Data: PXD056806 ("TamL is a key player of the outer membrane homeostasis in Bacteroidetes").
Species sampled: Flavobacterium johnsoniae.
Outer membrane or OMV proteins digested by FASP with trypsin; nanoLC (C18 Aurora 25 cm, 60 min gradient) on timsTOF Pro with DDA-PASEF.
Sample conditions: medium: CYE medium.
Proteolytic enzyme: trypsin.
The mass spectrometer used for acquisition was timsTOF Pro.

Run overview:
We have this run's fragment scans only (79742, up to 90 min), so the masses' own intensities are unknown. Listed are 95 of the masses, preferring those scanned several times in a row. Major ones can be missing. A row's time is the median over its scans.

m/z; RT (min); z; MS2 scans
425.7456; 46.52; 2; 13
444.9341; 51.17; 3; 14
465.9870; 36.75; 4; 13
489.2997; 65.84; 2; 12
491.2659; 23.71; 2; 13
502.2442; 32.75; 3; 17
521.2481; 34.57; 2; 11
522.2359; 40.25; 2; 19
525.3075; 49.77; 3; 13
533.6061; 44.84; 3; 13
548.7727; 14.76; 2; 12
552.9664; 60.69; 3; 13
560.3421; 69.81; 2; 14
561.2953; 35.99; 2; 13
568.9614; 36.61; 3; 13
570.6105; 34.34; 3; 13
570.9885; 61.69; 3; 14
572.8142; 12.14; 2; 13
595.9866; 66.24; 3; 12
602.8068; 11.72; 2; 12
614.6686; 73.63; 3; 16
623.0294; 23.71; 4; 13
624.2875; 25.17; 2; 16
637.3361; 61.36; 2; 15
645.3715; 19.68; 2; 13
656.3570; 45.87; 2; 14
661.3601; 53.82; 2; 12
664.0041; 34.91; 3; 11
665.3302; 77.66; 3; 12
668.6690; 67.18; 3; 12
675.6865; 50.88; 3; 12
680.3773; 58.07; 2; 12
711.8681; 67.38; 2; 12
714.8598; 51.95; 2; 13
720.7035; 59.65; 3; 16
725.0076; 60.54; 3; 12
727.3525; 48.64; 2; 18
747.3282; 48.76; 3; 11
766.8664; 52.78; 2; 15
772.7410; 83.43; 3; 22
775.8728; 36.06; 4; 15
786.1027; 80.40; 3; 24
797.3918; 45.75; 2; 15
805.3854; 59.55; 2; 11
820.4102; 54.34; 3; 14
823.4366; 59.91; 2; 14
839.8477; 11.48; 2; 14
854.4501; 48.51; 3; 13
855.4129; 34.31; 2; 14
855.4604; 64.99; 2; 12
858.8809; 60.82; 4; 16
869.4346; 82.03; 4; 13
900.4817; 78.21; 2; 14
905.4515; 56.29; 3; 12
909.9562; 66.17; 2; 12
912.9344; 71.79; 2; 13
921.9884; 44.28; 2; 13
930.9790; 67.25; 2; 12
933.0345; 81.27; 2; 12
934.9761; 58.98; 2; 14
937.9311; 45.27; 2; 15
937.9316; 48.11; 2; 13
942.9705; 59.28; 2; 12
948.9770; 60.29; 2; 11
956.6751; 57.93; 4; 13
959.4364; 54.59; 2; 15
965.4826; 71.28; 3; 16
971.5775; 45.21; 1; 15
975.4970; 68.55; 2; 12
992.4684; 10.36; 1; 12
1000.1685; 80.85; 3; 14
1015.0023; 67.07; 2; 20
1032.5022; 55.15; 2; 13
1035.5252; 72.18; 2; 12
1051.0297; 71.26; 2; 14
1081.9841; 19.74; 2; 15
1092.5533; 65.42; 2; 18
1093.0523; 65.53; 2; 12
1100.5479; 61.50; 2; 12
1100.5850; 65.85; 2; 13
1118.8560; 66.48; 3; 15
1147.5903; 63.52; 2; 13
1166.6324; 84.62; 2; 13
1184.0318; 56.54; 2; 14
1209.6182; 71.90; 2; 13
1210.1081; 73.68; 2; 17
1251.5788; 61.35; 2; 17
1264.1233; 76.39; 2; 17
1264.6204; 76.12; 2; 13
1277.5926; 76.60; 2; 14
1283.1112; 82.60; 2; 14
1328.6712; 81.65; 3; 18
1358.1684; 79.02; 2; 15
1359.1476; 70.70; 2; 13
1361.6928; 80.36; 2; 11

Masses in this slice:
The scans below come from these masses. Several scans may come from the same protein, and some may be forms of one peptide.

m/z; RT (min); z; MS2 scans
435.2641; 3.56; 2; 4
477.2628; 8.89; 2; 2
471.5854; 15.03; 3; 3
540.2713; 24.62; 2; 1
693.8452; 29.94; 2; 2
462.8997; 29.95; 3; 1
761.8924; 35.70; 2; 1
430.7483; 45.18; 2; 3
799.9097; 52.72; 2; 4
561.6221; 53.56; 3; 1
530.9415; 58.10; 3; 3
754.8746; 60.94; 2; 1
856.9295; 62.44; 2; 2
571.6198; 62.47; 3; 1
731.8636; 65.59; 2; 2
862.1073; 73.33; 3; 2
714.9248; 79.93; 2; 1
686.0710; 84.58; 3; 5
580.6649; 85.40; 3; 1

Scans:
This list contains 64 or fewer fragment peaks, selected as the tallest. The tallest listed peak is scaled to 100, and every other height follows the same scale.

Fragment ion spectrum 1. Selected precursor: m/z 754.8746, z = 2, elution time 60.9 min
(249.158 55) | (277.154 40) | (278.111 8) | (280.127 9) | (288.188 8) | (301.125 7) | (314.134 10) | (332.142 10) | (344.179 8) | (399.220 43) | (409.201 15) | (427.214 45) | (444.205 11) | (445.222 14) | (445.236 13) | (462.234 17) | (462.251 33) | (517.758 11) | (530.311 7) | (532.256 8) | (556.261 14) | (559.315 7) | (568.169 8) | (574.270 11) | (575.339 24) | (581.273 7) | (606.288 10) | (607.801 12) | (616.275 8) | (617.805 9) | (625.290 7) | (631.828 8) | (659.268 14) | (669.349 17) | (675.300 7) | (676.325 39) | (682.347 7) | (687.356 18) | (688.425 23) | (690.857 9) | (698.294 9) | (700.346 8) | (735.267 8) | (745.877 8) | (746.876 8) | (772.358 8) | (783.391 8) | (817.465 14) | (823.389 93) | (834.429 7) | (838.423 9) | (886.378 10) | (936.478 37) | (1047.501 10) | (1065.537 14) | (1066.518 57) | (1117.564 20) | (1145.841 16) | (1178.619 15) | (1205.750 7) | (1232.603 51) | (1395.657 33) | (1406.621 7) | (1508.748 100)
Putative peptide: LYN(+0.98)GDQELIDISK
Certainty: 99%
Source protein: Aconitase (SAMN05444388_11335, A0A1M5U7Q9)
Explained peaks: a2+ (249.158), b2+ (277.154), y4-NH3+ (445.236), y4+ (462.251), y5+ (575.339), y11-H2O++ (607.801), y6+ (688.425), parent-H2O++ (745.877), y7+ (817.465), b9+ (1047.501), y10+ (1117.564), y11+ (1232.603), y12+ (1395.657), parent+ (1508.748)

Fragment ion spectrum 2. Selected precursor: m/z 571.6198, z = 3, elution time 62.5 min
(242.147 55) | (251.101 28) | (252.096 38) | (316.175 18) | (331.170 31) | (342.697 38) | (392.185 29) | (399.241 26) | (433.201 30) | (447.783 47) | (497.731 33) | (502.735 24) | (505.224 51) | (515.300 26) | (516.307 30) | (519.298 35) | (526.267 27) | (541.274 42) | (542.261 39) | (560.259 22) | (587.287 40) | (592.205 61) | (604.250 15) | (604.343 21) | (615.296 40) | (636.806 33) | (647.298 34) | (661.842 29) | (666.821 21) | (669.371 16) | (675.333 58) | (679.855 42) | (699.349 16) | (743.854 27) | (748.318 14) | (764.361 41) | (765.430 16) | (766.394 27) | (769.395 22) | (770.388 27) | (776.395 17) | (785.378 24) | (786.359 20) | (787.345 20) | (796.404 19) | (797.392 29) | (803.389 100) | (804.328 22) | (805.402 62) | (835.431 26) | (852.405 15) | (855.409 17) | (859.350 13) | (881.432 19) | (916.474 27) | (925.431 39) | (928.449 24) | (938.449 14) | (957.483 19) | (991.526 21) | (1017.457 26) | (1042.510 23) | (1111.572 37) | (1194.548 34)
Putative peptide: NIYKDYIQEIEER
Certainty: 99%
Source protein: Aconitase (SAMN05444388_11335, A0A1M5U7Q9)
Explained peaks: y3+ (433.201), b4+ (519.298), y10++ (661.842), y5+ (675.333), y6-H2O+ (785.378), y6-NH3+ (786.359), b6+ (797.392), y6+ (803.389), y7+ (916.474), y9+ (1194.548)

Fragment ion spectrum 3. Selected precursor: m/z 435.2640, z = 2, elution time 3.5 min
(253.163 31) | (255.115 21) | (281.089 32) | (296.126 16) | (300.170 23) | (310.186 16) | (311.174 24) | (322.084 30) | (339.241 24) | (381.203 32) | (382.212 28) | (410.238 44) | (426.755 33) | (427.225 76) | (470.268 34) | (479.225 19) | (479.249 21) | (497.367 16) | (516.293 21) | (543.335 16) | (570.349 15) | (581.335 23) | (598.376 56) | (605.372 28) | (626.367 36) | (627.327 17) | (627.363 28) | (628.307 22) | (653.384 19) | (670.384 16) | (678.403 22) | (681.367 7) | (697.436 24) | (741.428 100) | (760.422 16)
Putative peptide: KAQANIPK
Certainty: 90%
Source protein: Aconitase (SAMN05444388_11335, A0A1M5U7Q9)
Explained peaks: b3-H2O+ (310.186), b3-NH3+ (311.174), y3-H2O+ (339.241), b4-NH3+ (382.212), parent-NH3++ (426.755), b6+ (626.367), y6+ (670.384), y7+ (741.428)

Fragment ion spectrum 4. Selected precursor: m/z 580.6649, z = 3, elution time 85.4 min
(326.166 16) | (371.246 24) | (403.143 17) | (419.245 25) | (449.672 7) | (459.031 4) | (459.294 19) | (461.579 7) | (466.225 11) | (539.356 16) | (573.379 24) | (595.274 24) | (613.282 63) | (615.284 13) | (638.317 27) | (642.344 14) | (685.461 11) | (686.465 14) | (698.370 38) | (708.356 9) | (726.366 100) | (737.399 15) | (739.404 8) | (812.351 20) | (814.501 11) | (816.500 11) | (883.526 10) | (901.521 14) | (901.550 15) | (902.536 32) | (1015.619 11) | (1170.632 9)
Putative peptide: PIDSAELLSEIIAQIK
Certainty: 90%
Source protein: Aconitase (SAMN05444388_11335, A0A1M5U7Q9)
Explained peaks: b3+ (326.166), int DSAE (403.143), y4+ (459.294), b5-H2O+ (466.225), b6-H2O+ (595.274), b6+ (613.282), y6+ (685.461), a7+ (698.370), b7-H2O+ (708.356), b7+ (726.366), y7+ (814.501), y8-H2O+ (883.526), y8+ (901.521)

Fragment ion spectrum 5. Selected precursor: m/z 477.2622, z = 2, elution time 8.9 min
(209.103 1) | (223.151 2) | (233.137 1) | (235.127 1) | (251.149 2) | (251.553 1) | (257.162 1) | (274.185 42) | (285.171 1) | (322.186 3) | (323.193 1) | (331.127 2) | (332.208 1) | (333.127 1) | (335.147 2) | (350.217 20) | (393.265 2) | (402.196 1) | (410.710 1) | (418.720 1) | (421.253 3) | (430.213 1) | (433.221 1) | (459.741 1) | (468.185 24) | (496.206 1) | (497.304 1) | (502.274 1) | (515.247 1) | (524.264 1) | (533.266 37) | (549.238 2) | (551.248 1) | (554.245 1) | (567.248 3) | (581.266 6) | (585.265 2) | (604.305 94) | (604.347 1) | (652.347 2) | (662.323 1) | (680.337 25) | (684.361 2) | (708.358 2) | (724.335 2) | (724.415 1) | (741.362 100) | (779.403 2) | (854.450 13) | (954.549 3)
Putative peptide: VLHAGSDVR
Certainty: 99%
Source protein: Aconitase (SAMN05444388_11335, A0A1M5U7Q9)
Explained peaks: int HA (209.103), int LH (251.149), y2-NH3+ (257.162), y2+ (274.185), int LHA (322.186), int AGSD (331.127), b3-H2O+ (332.208), b3+ (350.217), y8-H2O++ (418.720), b4+ (421.253), y5-H2O+ (515.247), y5+ (533.266), y6+ (604.305), b7-H2O+ (662.323), b7+ (680.337), y7-NH3+ (724.335), y7+ (741.362), b8+ (779.403), y8+ (854.450)

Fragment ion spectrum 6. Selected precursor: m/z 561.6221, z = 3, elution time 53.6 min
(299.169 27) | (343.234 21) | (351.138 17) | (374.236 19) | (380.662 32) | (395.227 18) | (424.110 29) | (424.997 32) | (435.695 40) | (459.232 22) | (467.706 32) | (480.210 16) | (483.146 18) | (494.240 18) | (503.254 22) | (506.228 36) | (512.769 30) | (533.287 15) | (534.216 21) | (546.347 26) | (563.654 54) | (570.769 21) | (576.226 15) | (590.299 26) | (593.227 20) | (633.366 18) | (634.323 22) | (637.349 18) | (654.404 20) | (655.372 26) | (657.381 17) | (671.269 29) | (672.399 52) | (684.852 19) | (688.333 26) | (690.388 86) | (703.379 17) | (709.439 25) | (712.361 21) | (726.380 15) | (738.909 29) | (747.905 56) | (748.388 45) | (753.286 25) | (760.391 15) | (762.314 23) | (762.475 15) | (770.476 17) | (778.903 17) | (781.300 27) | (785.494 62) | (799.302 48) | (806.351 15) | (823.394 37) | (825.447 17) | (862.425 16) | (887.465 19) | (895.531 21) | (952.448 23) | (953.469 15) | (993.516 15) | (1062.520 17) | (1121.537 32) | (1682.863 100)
Putative peptide: GMDN(+0.98)DKHVLQGLINK
Certainty: 60%
Other contenders: anything else (40%)
Source protein: Aconitase (SAMN05444388_11335, A0A1M5U7Q9), if the peptide is right
Explained peaks: int LQG (299.169), y3+ (374.236), b9++ (506.228), y6-NH3+ (655.372), y6+ (672.399), y12++ (690.388), y13++ (747.905), b7-H2O+ (781.300), y7+ (785.494), b7+ (799.302)

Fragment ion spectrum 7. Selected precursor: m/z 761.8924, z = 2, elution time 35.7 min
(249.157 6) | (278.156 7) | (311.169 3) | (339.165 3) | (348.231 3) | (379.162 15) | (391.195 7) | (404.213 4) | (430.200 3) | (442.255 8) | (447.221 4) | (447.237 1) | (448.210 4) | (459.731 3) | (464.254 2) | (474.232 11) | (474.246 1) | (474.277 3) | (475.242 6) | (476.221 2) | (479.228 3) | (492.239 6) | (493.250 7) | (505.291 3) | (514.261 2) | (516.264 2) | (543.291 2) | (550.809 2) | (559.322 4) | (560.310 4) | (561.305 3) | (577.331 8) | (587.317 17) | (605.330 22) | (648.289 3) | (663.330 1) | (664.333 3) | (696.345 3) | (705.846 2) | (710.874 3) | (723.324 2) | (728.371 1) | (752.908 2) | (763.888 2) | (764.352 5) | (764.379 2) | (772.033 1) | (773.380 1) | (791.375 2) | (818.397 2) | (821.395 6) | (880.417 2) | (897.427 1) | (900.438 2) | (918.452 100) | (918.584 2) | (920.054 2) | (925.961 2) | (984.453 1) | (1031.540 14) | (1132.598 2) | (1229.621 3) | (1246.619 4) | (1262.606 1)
Putative peptide: IYNTLPGTTSAAGEK
Certainty: 99%
Source protein: Aconitase (SAMN05444388_11335, A0A1M5U7Q9)
Explained peaks: a2+ (249.157), int YNT (379.162), b3+ (391.195), y4+ (404.213), y10++ (459.731), b4-H2O+ (474.232), y5+ (475.242), b4+ (492.239), y11++ (516.264), a5+ (577.331), b5-H2O+ (587.317), b5+ (605.330), y7+ (663.330), y14-H2O++ (696.345), y8+ (764.379), y9+ (821.395), y10-H2O+ (900.438), y10+ (918.452), y11+ (1031.540), y12+ (1132.598), b13-H2O+ (1229.621), y13+ (1246.619)

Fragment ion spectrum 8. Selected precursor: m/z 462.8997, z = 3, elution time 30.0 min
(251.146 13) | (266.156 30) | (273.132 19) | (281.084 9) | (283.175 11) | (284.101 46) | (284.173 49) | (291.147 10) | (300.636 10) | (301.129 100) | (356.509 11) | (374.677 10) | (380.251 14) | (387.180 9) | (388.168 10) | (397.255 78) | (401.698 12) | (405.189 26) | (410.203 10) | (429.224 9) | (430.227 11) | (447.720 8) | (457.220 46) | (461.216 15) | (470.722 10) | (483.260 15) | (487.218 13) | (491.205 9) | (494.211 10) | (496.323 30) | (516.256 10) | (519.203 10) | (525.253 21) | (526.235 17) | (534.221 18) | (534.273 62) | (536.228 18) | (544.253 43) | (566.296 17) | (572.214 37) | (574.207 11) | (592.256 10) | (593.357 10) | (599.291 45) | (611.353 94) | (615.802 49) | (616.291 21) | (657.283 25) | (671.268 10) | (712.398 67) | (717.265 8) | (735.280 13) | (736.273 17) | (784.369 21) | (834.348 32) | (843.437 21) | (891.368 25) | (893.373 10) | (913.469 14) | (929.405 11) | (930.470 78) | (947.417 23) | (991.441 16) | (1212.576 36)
Putative peptide: GVYHSMTDVIHK
Certainty: 99%
Source protein: Aconitase (SAMN05444388_11335, A0A1M5U7Q9)
Explained peaks: y2+ (284.173), int YH (301.129), y3+ (397.255), a4+ (429.224), b4+ (457.220), y4+ (496.323), a5+ (516.256), int YHSM (519.203), b5-H2O+ (526.235), y9++ (534.273), b5+ (544.253), y5+ (611.353), y10++ (615.802), b6-H2O+ (657.283), y6+ (712.398), y7+ (843.437), b8+ (891.368), y8+ (930.470), y10-H2O+ (1212.576)

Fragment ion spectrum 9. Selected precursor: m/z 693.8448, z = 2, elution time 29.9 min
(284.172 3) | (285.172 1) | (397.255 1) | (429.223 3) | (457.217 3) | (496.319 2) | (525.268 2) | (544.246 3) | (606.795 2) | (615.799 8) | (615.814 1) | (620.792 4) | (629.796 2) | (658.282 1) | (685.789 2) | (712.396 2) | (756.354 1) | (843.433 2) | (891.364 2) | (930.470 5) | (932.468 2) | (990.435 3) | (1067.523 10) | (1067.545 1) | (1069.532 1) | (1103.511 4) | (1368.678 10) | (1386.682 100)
The same neutral mass as scan 8, in a different charge state and at about the same time. Recurring here: scan 8's b8+, y2+, y3+, y4+, y6+, y7+, y8+ and y10++.
Putative peptide: GVYHSMTDVIHK
Certainty: 99%
Source protein: Aconitase (SAMN05444388_11335, A0A1M5U7Q9)
Explained peaks: y2+ (284.172), y3+ (397.255), a4+ (429.223), b4+ (457.217), y4+ (496.319), y9-H2O++ (525.268), b5+ (544.246), y10-H2O++ (606.795), y10++ (615.799), b11++ (620.792), y6+ (712.396), y7+ (843.433), b8+ (891.364), y8+ (930.470), b9+ (990.435), y9+ (1067.523), b10+ (1103.511), parent+ (1386.682)

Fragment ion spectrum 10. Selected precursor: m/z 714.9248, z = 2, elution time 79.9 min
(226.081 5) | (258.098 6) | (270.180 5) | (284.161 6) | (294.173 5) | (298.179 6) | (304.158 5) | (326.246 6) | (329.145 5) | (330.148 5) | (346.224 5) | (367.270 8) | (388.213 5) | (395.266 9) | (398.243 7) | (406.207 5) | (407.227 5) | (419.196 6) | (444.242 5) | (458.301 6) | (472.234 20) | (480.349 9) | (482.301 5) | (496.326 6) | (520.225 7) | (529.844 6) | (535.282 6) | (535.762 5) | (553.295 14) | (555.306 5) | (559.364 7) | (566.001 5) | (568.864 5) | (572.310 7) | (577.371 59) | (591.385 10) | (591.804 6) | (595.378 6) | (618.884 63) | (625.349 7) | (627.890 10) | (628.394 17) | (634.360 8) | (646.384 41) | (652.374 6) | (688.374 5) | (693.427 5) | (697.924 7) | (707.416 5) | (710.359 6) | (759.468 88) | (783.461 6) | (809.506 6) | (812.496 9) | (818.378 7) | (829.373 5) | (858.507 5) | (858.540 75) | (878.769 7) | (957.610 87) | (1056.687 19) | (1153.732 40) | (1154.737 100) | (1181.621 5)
Putative peptide: SSTPVVVLSTILGR
Certainty: 99%
Source protein: Aconitase (SAMN05444388_11335, A0A1M5U7Q9)
Explained peaks: int TPV (298.179), int PVVV (395.266), a5+ (444.242), y4+ (458.301), b5+ (472.234), b6-H2O+ (553.295), y5+ (559.364), y11-NH3++ (568.864), y11++ (577.371), int PVVVLS (595.378), y12-H2O++ (618.884), y12++ (627.890), y6+ (646.384), b7-H2O+ (652.374), y7+ (759.468), b8+ (783.461), y8+ (858.540), y9+ (957.610), y10+ (1056.687), y11+ (1153.732)

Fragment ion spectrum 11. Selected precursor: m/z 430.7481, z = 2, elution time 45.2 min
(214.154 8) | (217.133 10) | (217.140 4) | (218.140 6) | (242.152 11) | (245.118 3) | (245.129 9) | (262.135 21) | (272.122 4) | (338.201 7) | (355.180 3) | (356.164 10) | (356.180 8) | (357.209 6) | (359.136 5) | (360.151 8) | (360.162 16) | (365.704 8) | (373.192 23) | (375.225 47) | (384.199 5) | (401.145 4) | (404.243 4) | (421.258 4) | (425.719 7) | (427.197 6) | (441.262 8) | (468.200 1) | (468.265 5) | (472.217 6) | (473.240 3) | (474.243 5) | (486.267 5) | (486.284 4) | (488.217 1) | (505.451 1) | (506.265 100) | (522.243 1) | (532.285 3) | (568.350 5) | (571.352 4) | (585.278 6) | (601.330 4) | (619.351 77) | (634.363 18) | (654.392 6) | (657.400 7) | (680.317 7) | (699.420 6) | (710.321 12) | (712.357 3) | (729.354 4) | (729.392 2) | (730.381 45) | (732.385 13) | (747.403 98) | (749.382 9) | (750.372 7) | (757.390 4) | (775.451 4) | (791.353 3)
Putative peptide: IQIMIDK
Certainty: 99%
Source protein: Aconitase (SAMN05444388_11335, A0A1M5U7Q9)
Explained peaks: a2+ (214.154), b2+ (242.152), y2-NH3+ (245.118), y2+ (262.135), b3-NH3+ (338.201), y3-H2O+ (357.209), int MID (360.162), int QIM (373.192), y3+ (375.225), b4-H2O+ (468.265), int IMID (473.240), b4+ (486.267), y4+ (506.265), y5-H2O+ (601.330), y5+ (619.351), y6-H2O+ (729.392), y6-NH3+ (730.381), y6+ (747.403)

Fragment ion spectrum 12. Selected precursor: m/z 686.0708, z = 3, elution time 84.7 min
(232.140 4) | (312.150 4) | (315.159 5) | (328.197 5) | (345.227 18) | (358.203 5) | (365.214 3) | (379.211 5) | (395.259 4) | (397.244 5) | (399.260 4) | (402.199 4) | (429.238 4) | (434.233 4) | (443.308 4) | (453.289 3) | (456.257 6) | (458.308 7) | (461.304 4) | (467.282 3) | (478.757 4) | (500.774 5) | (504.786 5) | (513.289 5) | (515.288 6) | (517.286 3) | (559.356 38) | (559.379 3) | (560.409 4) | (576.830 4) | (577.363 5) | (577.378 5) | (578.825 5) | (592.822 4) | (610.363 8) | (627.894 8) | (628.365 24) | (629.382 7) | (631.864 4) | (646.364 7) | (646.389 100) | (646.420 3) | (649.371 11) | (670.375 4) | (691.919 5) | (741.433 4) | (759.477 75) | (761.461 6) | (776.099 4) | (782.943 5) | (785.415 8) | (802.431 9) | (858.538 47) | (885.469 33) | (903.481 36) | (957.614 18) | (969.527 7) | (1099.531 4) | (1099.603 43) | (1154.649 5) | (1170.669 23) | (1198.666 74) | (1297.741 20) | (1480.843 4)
Compared with scan 10, this peptide measures about 627.36 Da heavier. Shared peaks include scan 10's y4+, y5+, y6+, y7+, y8+, y9+, y11++ and y12++. Shifted by that mass: that scan's b5+ to 1099.603 (b11+ here).
Putative peptide: KGESLLSSTPVVVLSTILGR
Certainty: 99%
Source protein: Aconitase (SAMN05444388_11335, A0A1M5U7Q9)
Explained peaks: y2+ (232.140), y3-NH3+ (328.197), y3+ (345.227), b7++ (358.203), int TPVV (397.244), int VVLS (399.260), b4+ (402.199), y4+ (458.308), b10++ (500.774), b5+ (515.288), y5+ (559.356), y11++ (577.363), b6-H2O+ (610.363), y12++ (627.894), b6+ (628.365), y6+ (646.389), b13++ (649.371), y7+ (759.477), b8-NH3+ (785.415), b8+ (802.431), y8+ (858.538), b9-H2O+ (885.469), b9+ (903.481), y9+ (957.614), b11+ (1099.603), a12+ (1170.669), b12+ (1198.666), b13+ (1297.741), b15-NH3+ (1480.843)

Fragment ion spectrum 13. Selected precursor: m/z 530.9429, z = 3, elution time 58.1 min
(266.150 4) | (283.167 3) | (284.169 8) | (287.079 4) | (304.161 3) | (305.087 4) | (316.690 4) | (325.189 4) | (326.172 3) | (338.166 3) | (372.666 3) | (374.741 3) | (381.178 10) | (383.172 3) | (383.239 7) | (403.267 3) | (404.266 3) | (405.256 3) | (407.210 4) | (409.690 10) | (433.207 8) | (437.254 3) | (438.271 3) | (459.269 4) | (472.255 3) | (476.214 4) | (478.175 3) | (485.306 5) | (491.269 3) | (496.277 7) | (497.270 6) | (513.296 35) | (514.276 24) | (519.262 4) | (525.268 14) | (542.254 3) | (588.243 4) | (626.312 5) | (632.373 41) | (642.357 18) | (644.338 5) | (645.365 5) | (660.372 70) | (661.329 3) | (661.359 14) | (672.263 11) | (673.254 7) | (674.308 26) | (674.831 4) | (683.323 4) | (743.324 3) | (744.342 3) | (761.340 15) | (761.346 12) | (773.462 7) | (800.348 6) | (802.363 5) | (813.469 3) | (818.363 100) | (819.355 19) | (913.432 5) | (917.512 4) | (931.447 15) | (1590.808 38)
Putative peptide: KVDLGFIGSC(+57.02)MVHK
Certainty: 99%
Source protein: Aconitase (SAMN05444388_11335, A0A1M5U7Q9)
Explained peaks: y2+ (284.169), b3-H2O+ (325.189), b3-NH3+ (326.172), y6-NH3++ (372.666), y6++ (381.178), y3+ (383.239), y7++ (409.690), int DLGF (433.207), b4-H2O+ (438.271), int SC(+57.02)MV (478.175), a5+ (485.306), b5-NH3+ (496.277), b5+ (513.296), y4+ (514.276), parent-NH3+++ (525.268), a6+ (632.373), b6-H2O+ (642.357), b6+ (660.372), y5+ (674.308), y6-H2O+ (743.324), y6+ (761.346), b7+ (773.462), y7-H2O+ (800.348), y7+ (818.363), y8-H2O+ (913.432), b9+ (917.512), y8+ (931.447), parent+ (1590.808)

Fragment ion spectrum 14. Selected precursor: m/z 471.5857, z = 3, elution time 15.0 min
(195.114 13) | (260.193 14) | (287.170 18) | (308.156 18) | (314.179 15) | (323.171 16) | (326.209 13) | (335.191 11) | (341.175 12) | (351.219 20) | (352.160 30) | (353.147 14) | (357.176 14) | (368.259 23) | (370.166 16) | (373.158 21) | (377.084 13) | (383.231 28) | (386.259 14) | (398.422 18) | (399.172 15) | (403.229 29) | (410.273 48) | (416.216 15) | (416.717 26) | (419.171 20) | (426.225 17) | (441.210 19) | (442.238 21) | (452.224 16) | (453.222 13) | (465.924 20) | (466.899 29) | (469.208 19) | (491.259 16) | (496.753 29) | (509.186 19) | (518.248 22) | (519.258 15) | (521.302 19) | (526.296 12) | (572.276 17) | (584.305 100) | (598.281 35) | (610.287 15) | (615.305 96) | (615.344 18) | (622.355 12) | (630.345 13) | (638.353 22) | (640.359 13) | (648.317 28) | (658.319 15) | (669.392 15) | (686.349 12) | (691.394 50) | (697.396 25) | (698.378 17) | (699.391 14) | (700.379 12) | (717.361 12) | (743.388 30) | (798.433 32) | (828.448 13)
Putative peptide: SAEKPALTPDANAK
Certainty: 90%
Source protein: Aconitase (SAMN05444388_11335, A0A1M5U7Q9)
Explained peaks: y6++ (308.156), y3-H2O+ (314.179), int PALT (383.231), y4+ (403.229), int KPAL (410.273), b4+ (416.216), y9-NH3++ (442.238), b10-H2O++ (496.753), y5+ (518.248), b6+ (584.305), y6-NH3+ (598.281), y6+ (615.305), a7+ (669.392), b7+ (697.396), b8+ (798.433)

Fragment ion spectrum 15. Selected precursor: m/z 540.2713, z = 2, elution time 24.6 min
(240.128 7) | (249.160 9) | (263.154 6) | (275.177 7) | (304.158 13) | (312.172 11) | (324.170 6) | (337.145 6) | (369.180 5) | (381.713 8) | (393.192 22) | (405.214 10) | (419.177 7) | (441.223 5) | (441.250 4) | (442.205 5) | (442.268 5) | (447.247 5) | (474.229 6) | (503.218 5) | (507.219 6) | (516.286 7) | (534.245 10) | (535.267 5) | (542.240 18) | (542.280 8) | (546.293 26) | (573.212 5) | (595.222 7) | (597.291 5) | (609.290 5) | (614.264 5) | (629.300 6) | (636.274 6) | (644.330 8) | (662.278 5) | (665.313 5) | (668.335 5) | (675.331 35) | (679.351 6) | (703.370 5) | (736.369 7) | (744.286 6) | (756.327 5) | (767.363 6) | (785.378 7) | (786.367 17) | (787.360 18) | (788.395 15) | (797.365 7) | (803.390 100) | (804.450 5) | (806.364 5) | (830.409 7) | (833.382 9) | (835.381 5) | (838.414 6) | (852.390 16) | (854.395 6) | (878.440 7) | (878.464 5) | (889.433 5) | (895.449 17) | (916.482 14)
Against scan 2, this peptide measures about 633.31 Da lighter. Recurring here: that scan's y5+, y6+ and y7+.
Putative peptide: YIQEIEER
Certainty: 99%
Source protein: Aconitase (SAMN05444388_11335, A0A1M5U7Q9)
Explained peaks: a2+ (249.160), y2+ (304.158), y6-H2O++ (393.192), b3+ (405.214), b4+ (534.245), y4+ (546.293), y5+ (675.331), y6-H2O+ (785.378), y6-NH3+ (786.367), y6+ (803.390), y7+ (916.482)

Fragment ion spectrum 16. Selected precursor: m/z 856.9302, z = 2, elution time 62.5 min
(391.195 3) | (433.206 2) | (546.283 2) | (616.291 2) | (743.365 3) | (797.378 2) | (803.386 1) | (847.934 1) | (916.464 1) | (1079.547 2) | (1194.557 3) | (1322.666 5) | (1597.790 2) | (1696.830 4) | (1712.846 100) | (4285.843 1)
Same neutral mass as scan 2, at another charge and at about the same time. Recurring here: that scan's b6+, y3+, y6+, y7+ and y9+.
Putative peptide: NIYKDYIQEIEER
Certainty: 99%
Source protein: Aconitase (SAMN05444388_11335, A0A1M5U7Q9)
Explained peaks: b3+ (391.195), y3+ (433.206), y4+ (546.283), y11++ (743.365), b6+ (797.378), y6+ (803.386), parent-H2O++ (847.934), y7+ (916.464), y8+ (1079.547), y9+ (1194.557), y10+ (1322.666), parent+ (1712.846)

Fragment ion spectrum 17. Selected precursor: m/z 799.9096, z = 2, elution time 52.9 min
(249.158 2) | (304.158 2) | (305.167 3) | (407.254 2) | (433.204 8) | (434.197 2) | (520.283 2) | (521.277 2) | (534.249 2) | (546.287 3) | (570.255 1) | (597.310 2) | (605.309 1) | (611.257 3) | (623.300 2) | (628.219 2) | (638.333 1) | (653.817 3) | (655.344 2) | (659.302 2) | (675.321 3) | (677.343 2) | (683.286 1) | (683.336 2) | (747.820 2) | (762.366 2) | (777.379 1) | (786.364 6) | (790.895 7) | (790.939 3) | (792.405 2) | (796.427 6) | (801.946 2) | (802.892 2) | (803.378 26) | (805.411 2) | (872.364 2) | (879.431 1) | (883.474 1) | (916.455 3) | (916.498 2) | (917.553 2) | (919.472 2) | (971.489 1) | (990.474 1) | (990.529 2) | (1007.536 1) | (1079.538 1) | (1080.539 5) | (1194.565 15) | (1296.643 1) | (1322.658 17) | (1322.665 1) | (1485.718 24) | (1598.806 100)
Relative to scan 2, this peptide measures about 114.03 Da lighter. The peaks in common include that scan's y3+, y5+, y6+ and y9+.
Putative peptide: IYKDYIQEIEER
Certainty: 99%
Source protein: Aconitase (SAMN05444388_11335, A0A1M5U7Q9)
Explained peaks: a2+ (249.158), y2+ (304.158), y3+ (433.204), b4+ (520.283), y4+ (546.287), int YKDY (570.255), a5+ (655.344), y5+ (675.321), b5+ (683.336), y6-NH3+ (786.364), parent-H2O++ (790.895), b6+ (796.427), y6+ (803.378), y8+ (1079.538), y9+ (1194.565), y10+ (1322.658), y11+ (1485.718), parent+ (1598.806)

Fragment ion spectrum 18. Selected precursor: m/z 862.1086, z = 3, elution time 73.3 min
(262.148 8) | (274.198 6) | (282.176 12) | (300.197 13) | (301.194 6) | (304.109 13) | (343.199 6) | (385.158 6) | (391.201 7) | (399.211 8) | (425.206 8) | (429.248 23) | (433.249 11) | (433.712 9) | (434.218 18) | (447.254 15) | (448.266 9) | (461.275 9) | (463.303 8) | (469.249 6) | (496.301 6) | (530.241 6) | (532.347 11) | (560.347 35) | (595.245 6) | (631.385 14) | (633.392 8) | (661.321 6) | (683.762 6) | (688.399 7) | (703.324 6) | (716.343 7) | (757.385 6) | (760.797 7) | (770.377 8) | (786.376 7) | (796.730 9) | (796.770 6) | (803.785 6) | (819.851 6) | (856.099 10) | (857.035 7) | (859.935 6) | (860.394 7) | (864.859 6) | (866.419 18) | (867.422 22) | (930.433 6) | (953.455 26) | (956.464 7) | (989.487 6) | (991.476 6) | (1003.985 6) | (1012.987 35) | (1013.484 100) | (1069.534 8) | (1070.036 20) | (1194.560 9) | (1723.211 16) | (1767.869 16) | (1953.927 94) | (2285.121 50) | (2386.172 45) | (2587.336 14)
Putative peptide: VVTFIAGEGDISTDLLSPGNQAHSR
Certainty: 99%
Source protein: Aconitase (SAMN05444388_11335, A0A1M5U7Q9)
Explained peaks: y2+ (262.148), b3-H2O+ (282.176), b3+ (300.197), y3+ (399.211), y8-NH3++ (425.206), b4-H2O+ (429.248), int TFIA (433.249), y8++ (433.712), b4+ (447.254), int VTFI (461.275), a5+ (532.347), b5+ (560.347), b6+ (631.385), b7+ (688.399), parent-H2O+++ (856.099), y8+ (866.419), y9+ (953.455), b10+ (989.487), y20-H2O++ (1003.985), y20++ (1012.987), y21++ (1069.534), y21++ isotope (1070.036), y17+ (1767.869), y19+ (1953.927), y22+ (2285.121), y23+ (2386.172)

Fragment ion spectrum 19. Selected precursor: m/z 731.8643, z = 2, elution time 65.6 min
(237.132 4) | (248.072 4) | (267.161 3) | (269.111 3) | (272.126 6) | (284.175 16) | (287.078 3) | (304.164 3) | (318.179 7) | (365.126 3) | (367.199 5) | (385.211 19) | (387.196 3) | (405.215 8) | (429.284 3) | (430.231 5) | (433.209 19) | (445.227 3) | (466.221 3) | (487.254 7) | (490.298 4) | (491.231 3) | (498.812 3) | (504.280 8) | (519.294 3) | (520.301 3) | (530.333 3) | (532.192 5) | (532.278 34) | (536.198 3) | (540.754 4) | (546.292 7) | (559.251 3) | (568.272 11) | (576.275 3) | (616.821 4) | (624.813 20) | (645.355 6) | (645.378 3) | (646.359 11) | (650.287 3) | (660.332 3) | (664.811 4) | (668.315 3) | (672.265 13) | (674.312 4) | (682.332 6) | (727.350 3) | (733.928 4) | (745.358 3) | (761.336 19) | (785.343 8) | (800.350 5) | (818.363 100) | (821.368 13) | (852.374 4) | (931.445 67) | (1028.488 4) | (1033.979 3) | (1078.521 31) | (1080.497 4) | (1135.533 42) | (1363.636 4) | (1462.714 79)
Against scan 13, the neutral mass is about 128.09 Da lighter. The peaks in common include scan 13's y2+, y5+, y6+, y7+ and y8+. Moved by the same mass: scan 13's b5+ to 385.211 (b4+ here), b6+ to 532.278 (b5+ here), b7+ to 645.355 (b6+ here).
Putative peptide: VDLGFIGSC(+57.02)MVHK
Certainty: 99%
Source protein: Aconitase (SAMN05444388_11335, A0A1M5U7Q9)
Explained peaks: int SC(+57.02) (248.072), y2+ (284.175), int LGF (318.179), b4-H2O+ (367.199), b4+ (385.211), int FIGS (405.215), int DLGF (433.209), y8++ (466.221), a5+ (504.280), b5+ (532.278), y10++ (568.272), y11++ (624.813), b6+ (645.355), y5+ (674.312), y12++ (682.332), y6+ (761.336), y7-H2O+ (800.350), y7+ (818.363), y8+ (931.445), y9+ (1078.521), b10+ (1080.497), y10+ (1135.533), y12+ (1363.636), parent+ (1462.714)

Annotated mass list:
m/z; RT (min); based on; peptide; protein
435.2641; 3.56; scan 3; KAQANIPK; Aconitase (A0A1M5U7Q9)
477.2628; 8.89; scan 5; VLHAGSDVR; Aconitase (A0A1M5U7Q9)
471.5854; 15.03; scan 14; SAEKPALTPDANAK; Aconitase (A0A1M5U7Q9)
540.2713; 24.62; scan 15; YIQEIEER; Aconitase (A0A1M5U7Q9)
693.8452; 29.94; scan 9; GVYHSMTDVIHK; Aconitase (A0A1M5U7Q9)
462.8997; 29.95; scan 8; GVYHSMTDVIHK; Aconitase (A0A1M5U7Q9)
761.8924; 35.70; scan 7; IYNTLPGTTSAAGEK; Aconitase (A0A1M5U7Q9)
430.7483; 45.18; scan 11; IQIMIDK; Aconitase (A0A1M5U7Q9)
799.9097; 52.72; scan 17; IYKDYIQEIEER; Aconitase (A0A1M5U7Q9)
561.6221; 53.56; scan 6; GMDN(+0.98)DKHVLQGLINK (uncertain); Aconitase (A0A1M5U7Q9), if the peptide is right
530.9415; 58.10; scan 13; KVDLGFIGSC(+57.02)MVHK; Aconitase (A0A1M5U7Q9)
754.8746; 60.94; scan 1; LYN(+0.98)GDQELIDISK; Aconitase (A0A1M5U7Q9)
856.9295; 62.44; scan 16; NIYKDYIQEIEER; Aconitase (A0A1M5U7Q9)
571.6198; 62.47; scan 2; NIYKDYIQEIEER; Aconitase (A0A1M5U7Q9)
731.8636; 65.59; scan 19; VDLGFIGSC(+57.02)MVHK; Aconitase (A0A1M5U7Q9)
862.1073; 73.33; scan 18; VVTFIAGEGDISTDLLSPGNQAHSR; Aconitase (A0A1M5U7Q9)
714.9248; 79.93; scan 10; SSTPVVVLSTILGR; Aconitase (A0A1M5U7Q9)
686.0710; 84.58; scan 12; KGESLLSSTPVVVLSTILGR; Aconitase (A0A1M5U7Q9)
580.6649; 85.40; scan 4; PIDSAELLSEIIAQIK; Aconitase (A0A1M5U7Q9)

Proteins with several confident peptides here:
- Scans 1, 2, 3, 4, 5, 7, 8, 9, 10, 11, 12, 13, 14, 15, 16, 17, 18 and 19: 16 peptides of Aconitase (SAMN05444388_11335, A0A1M5U7Q9). These scans cover residues 2-14, 23-38, 53-67, 174-198, 340-352, 424-432, 481-488, 506-517, 656-662, 687-700, 747-760 and 876-895 of its 923 residues. Scan 6 may belong here too.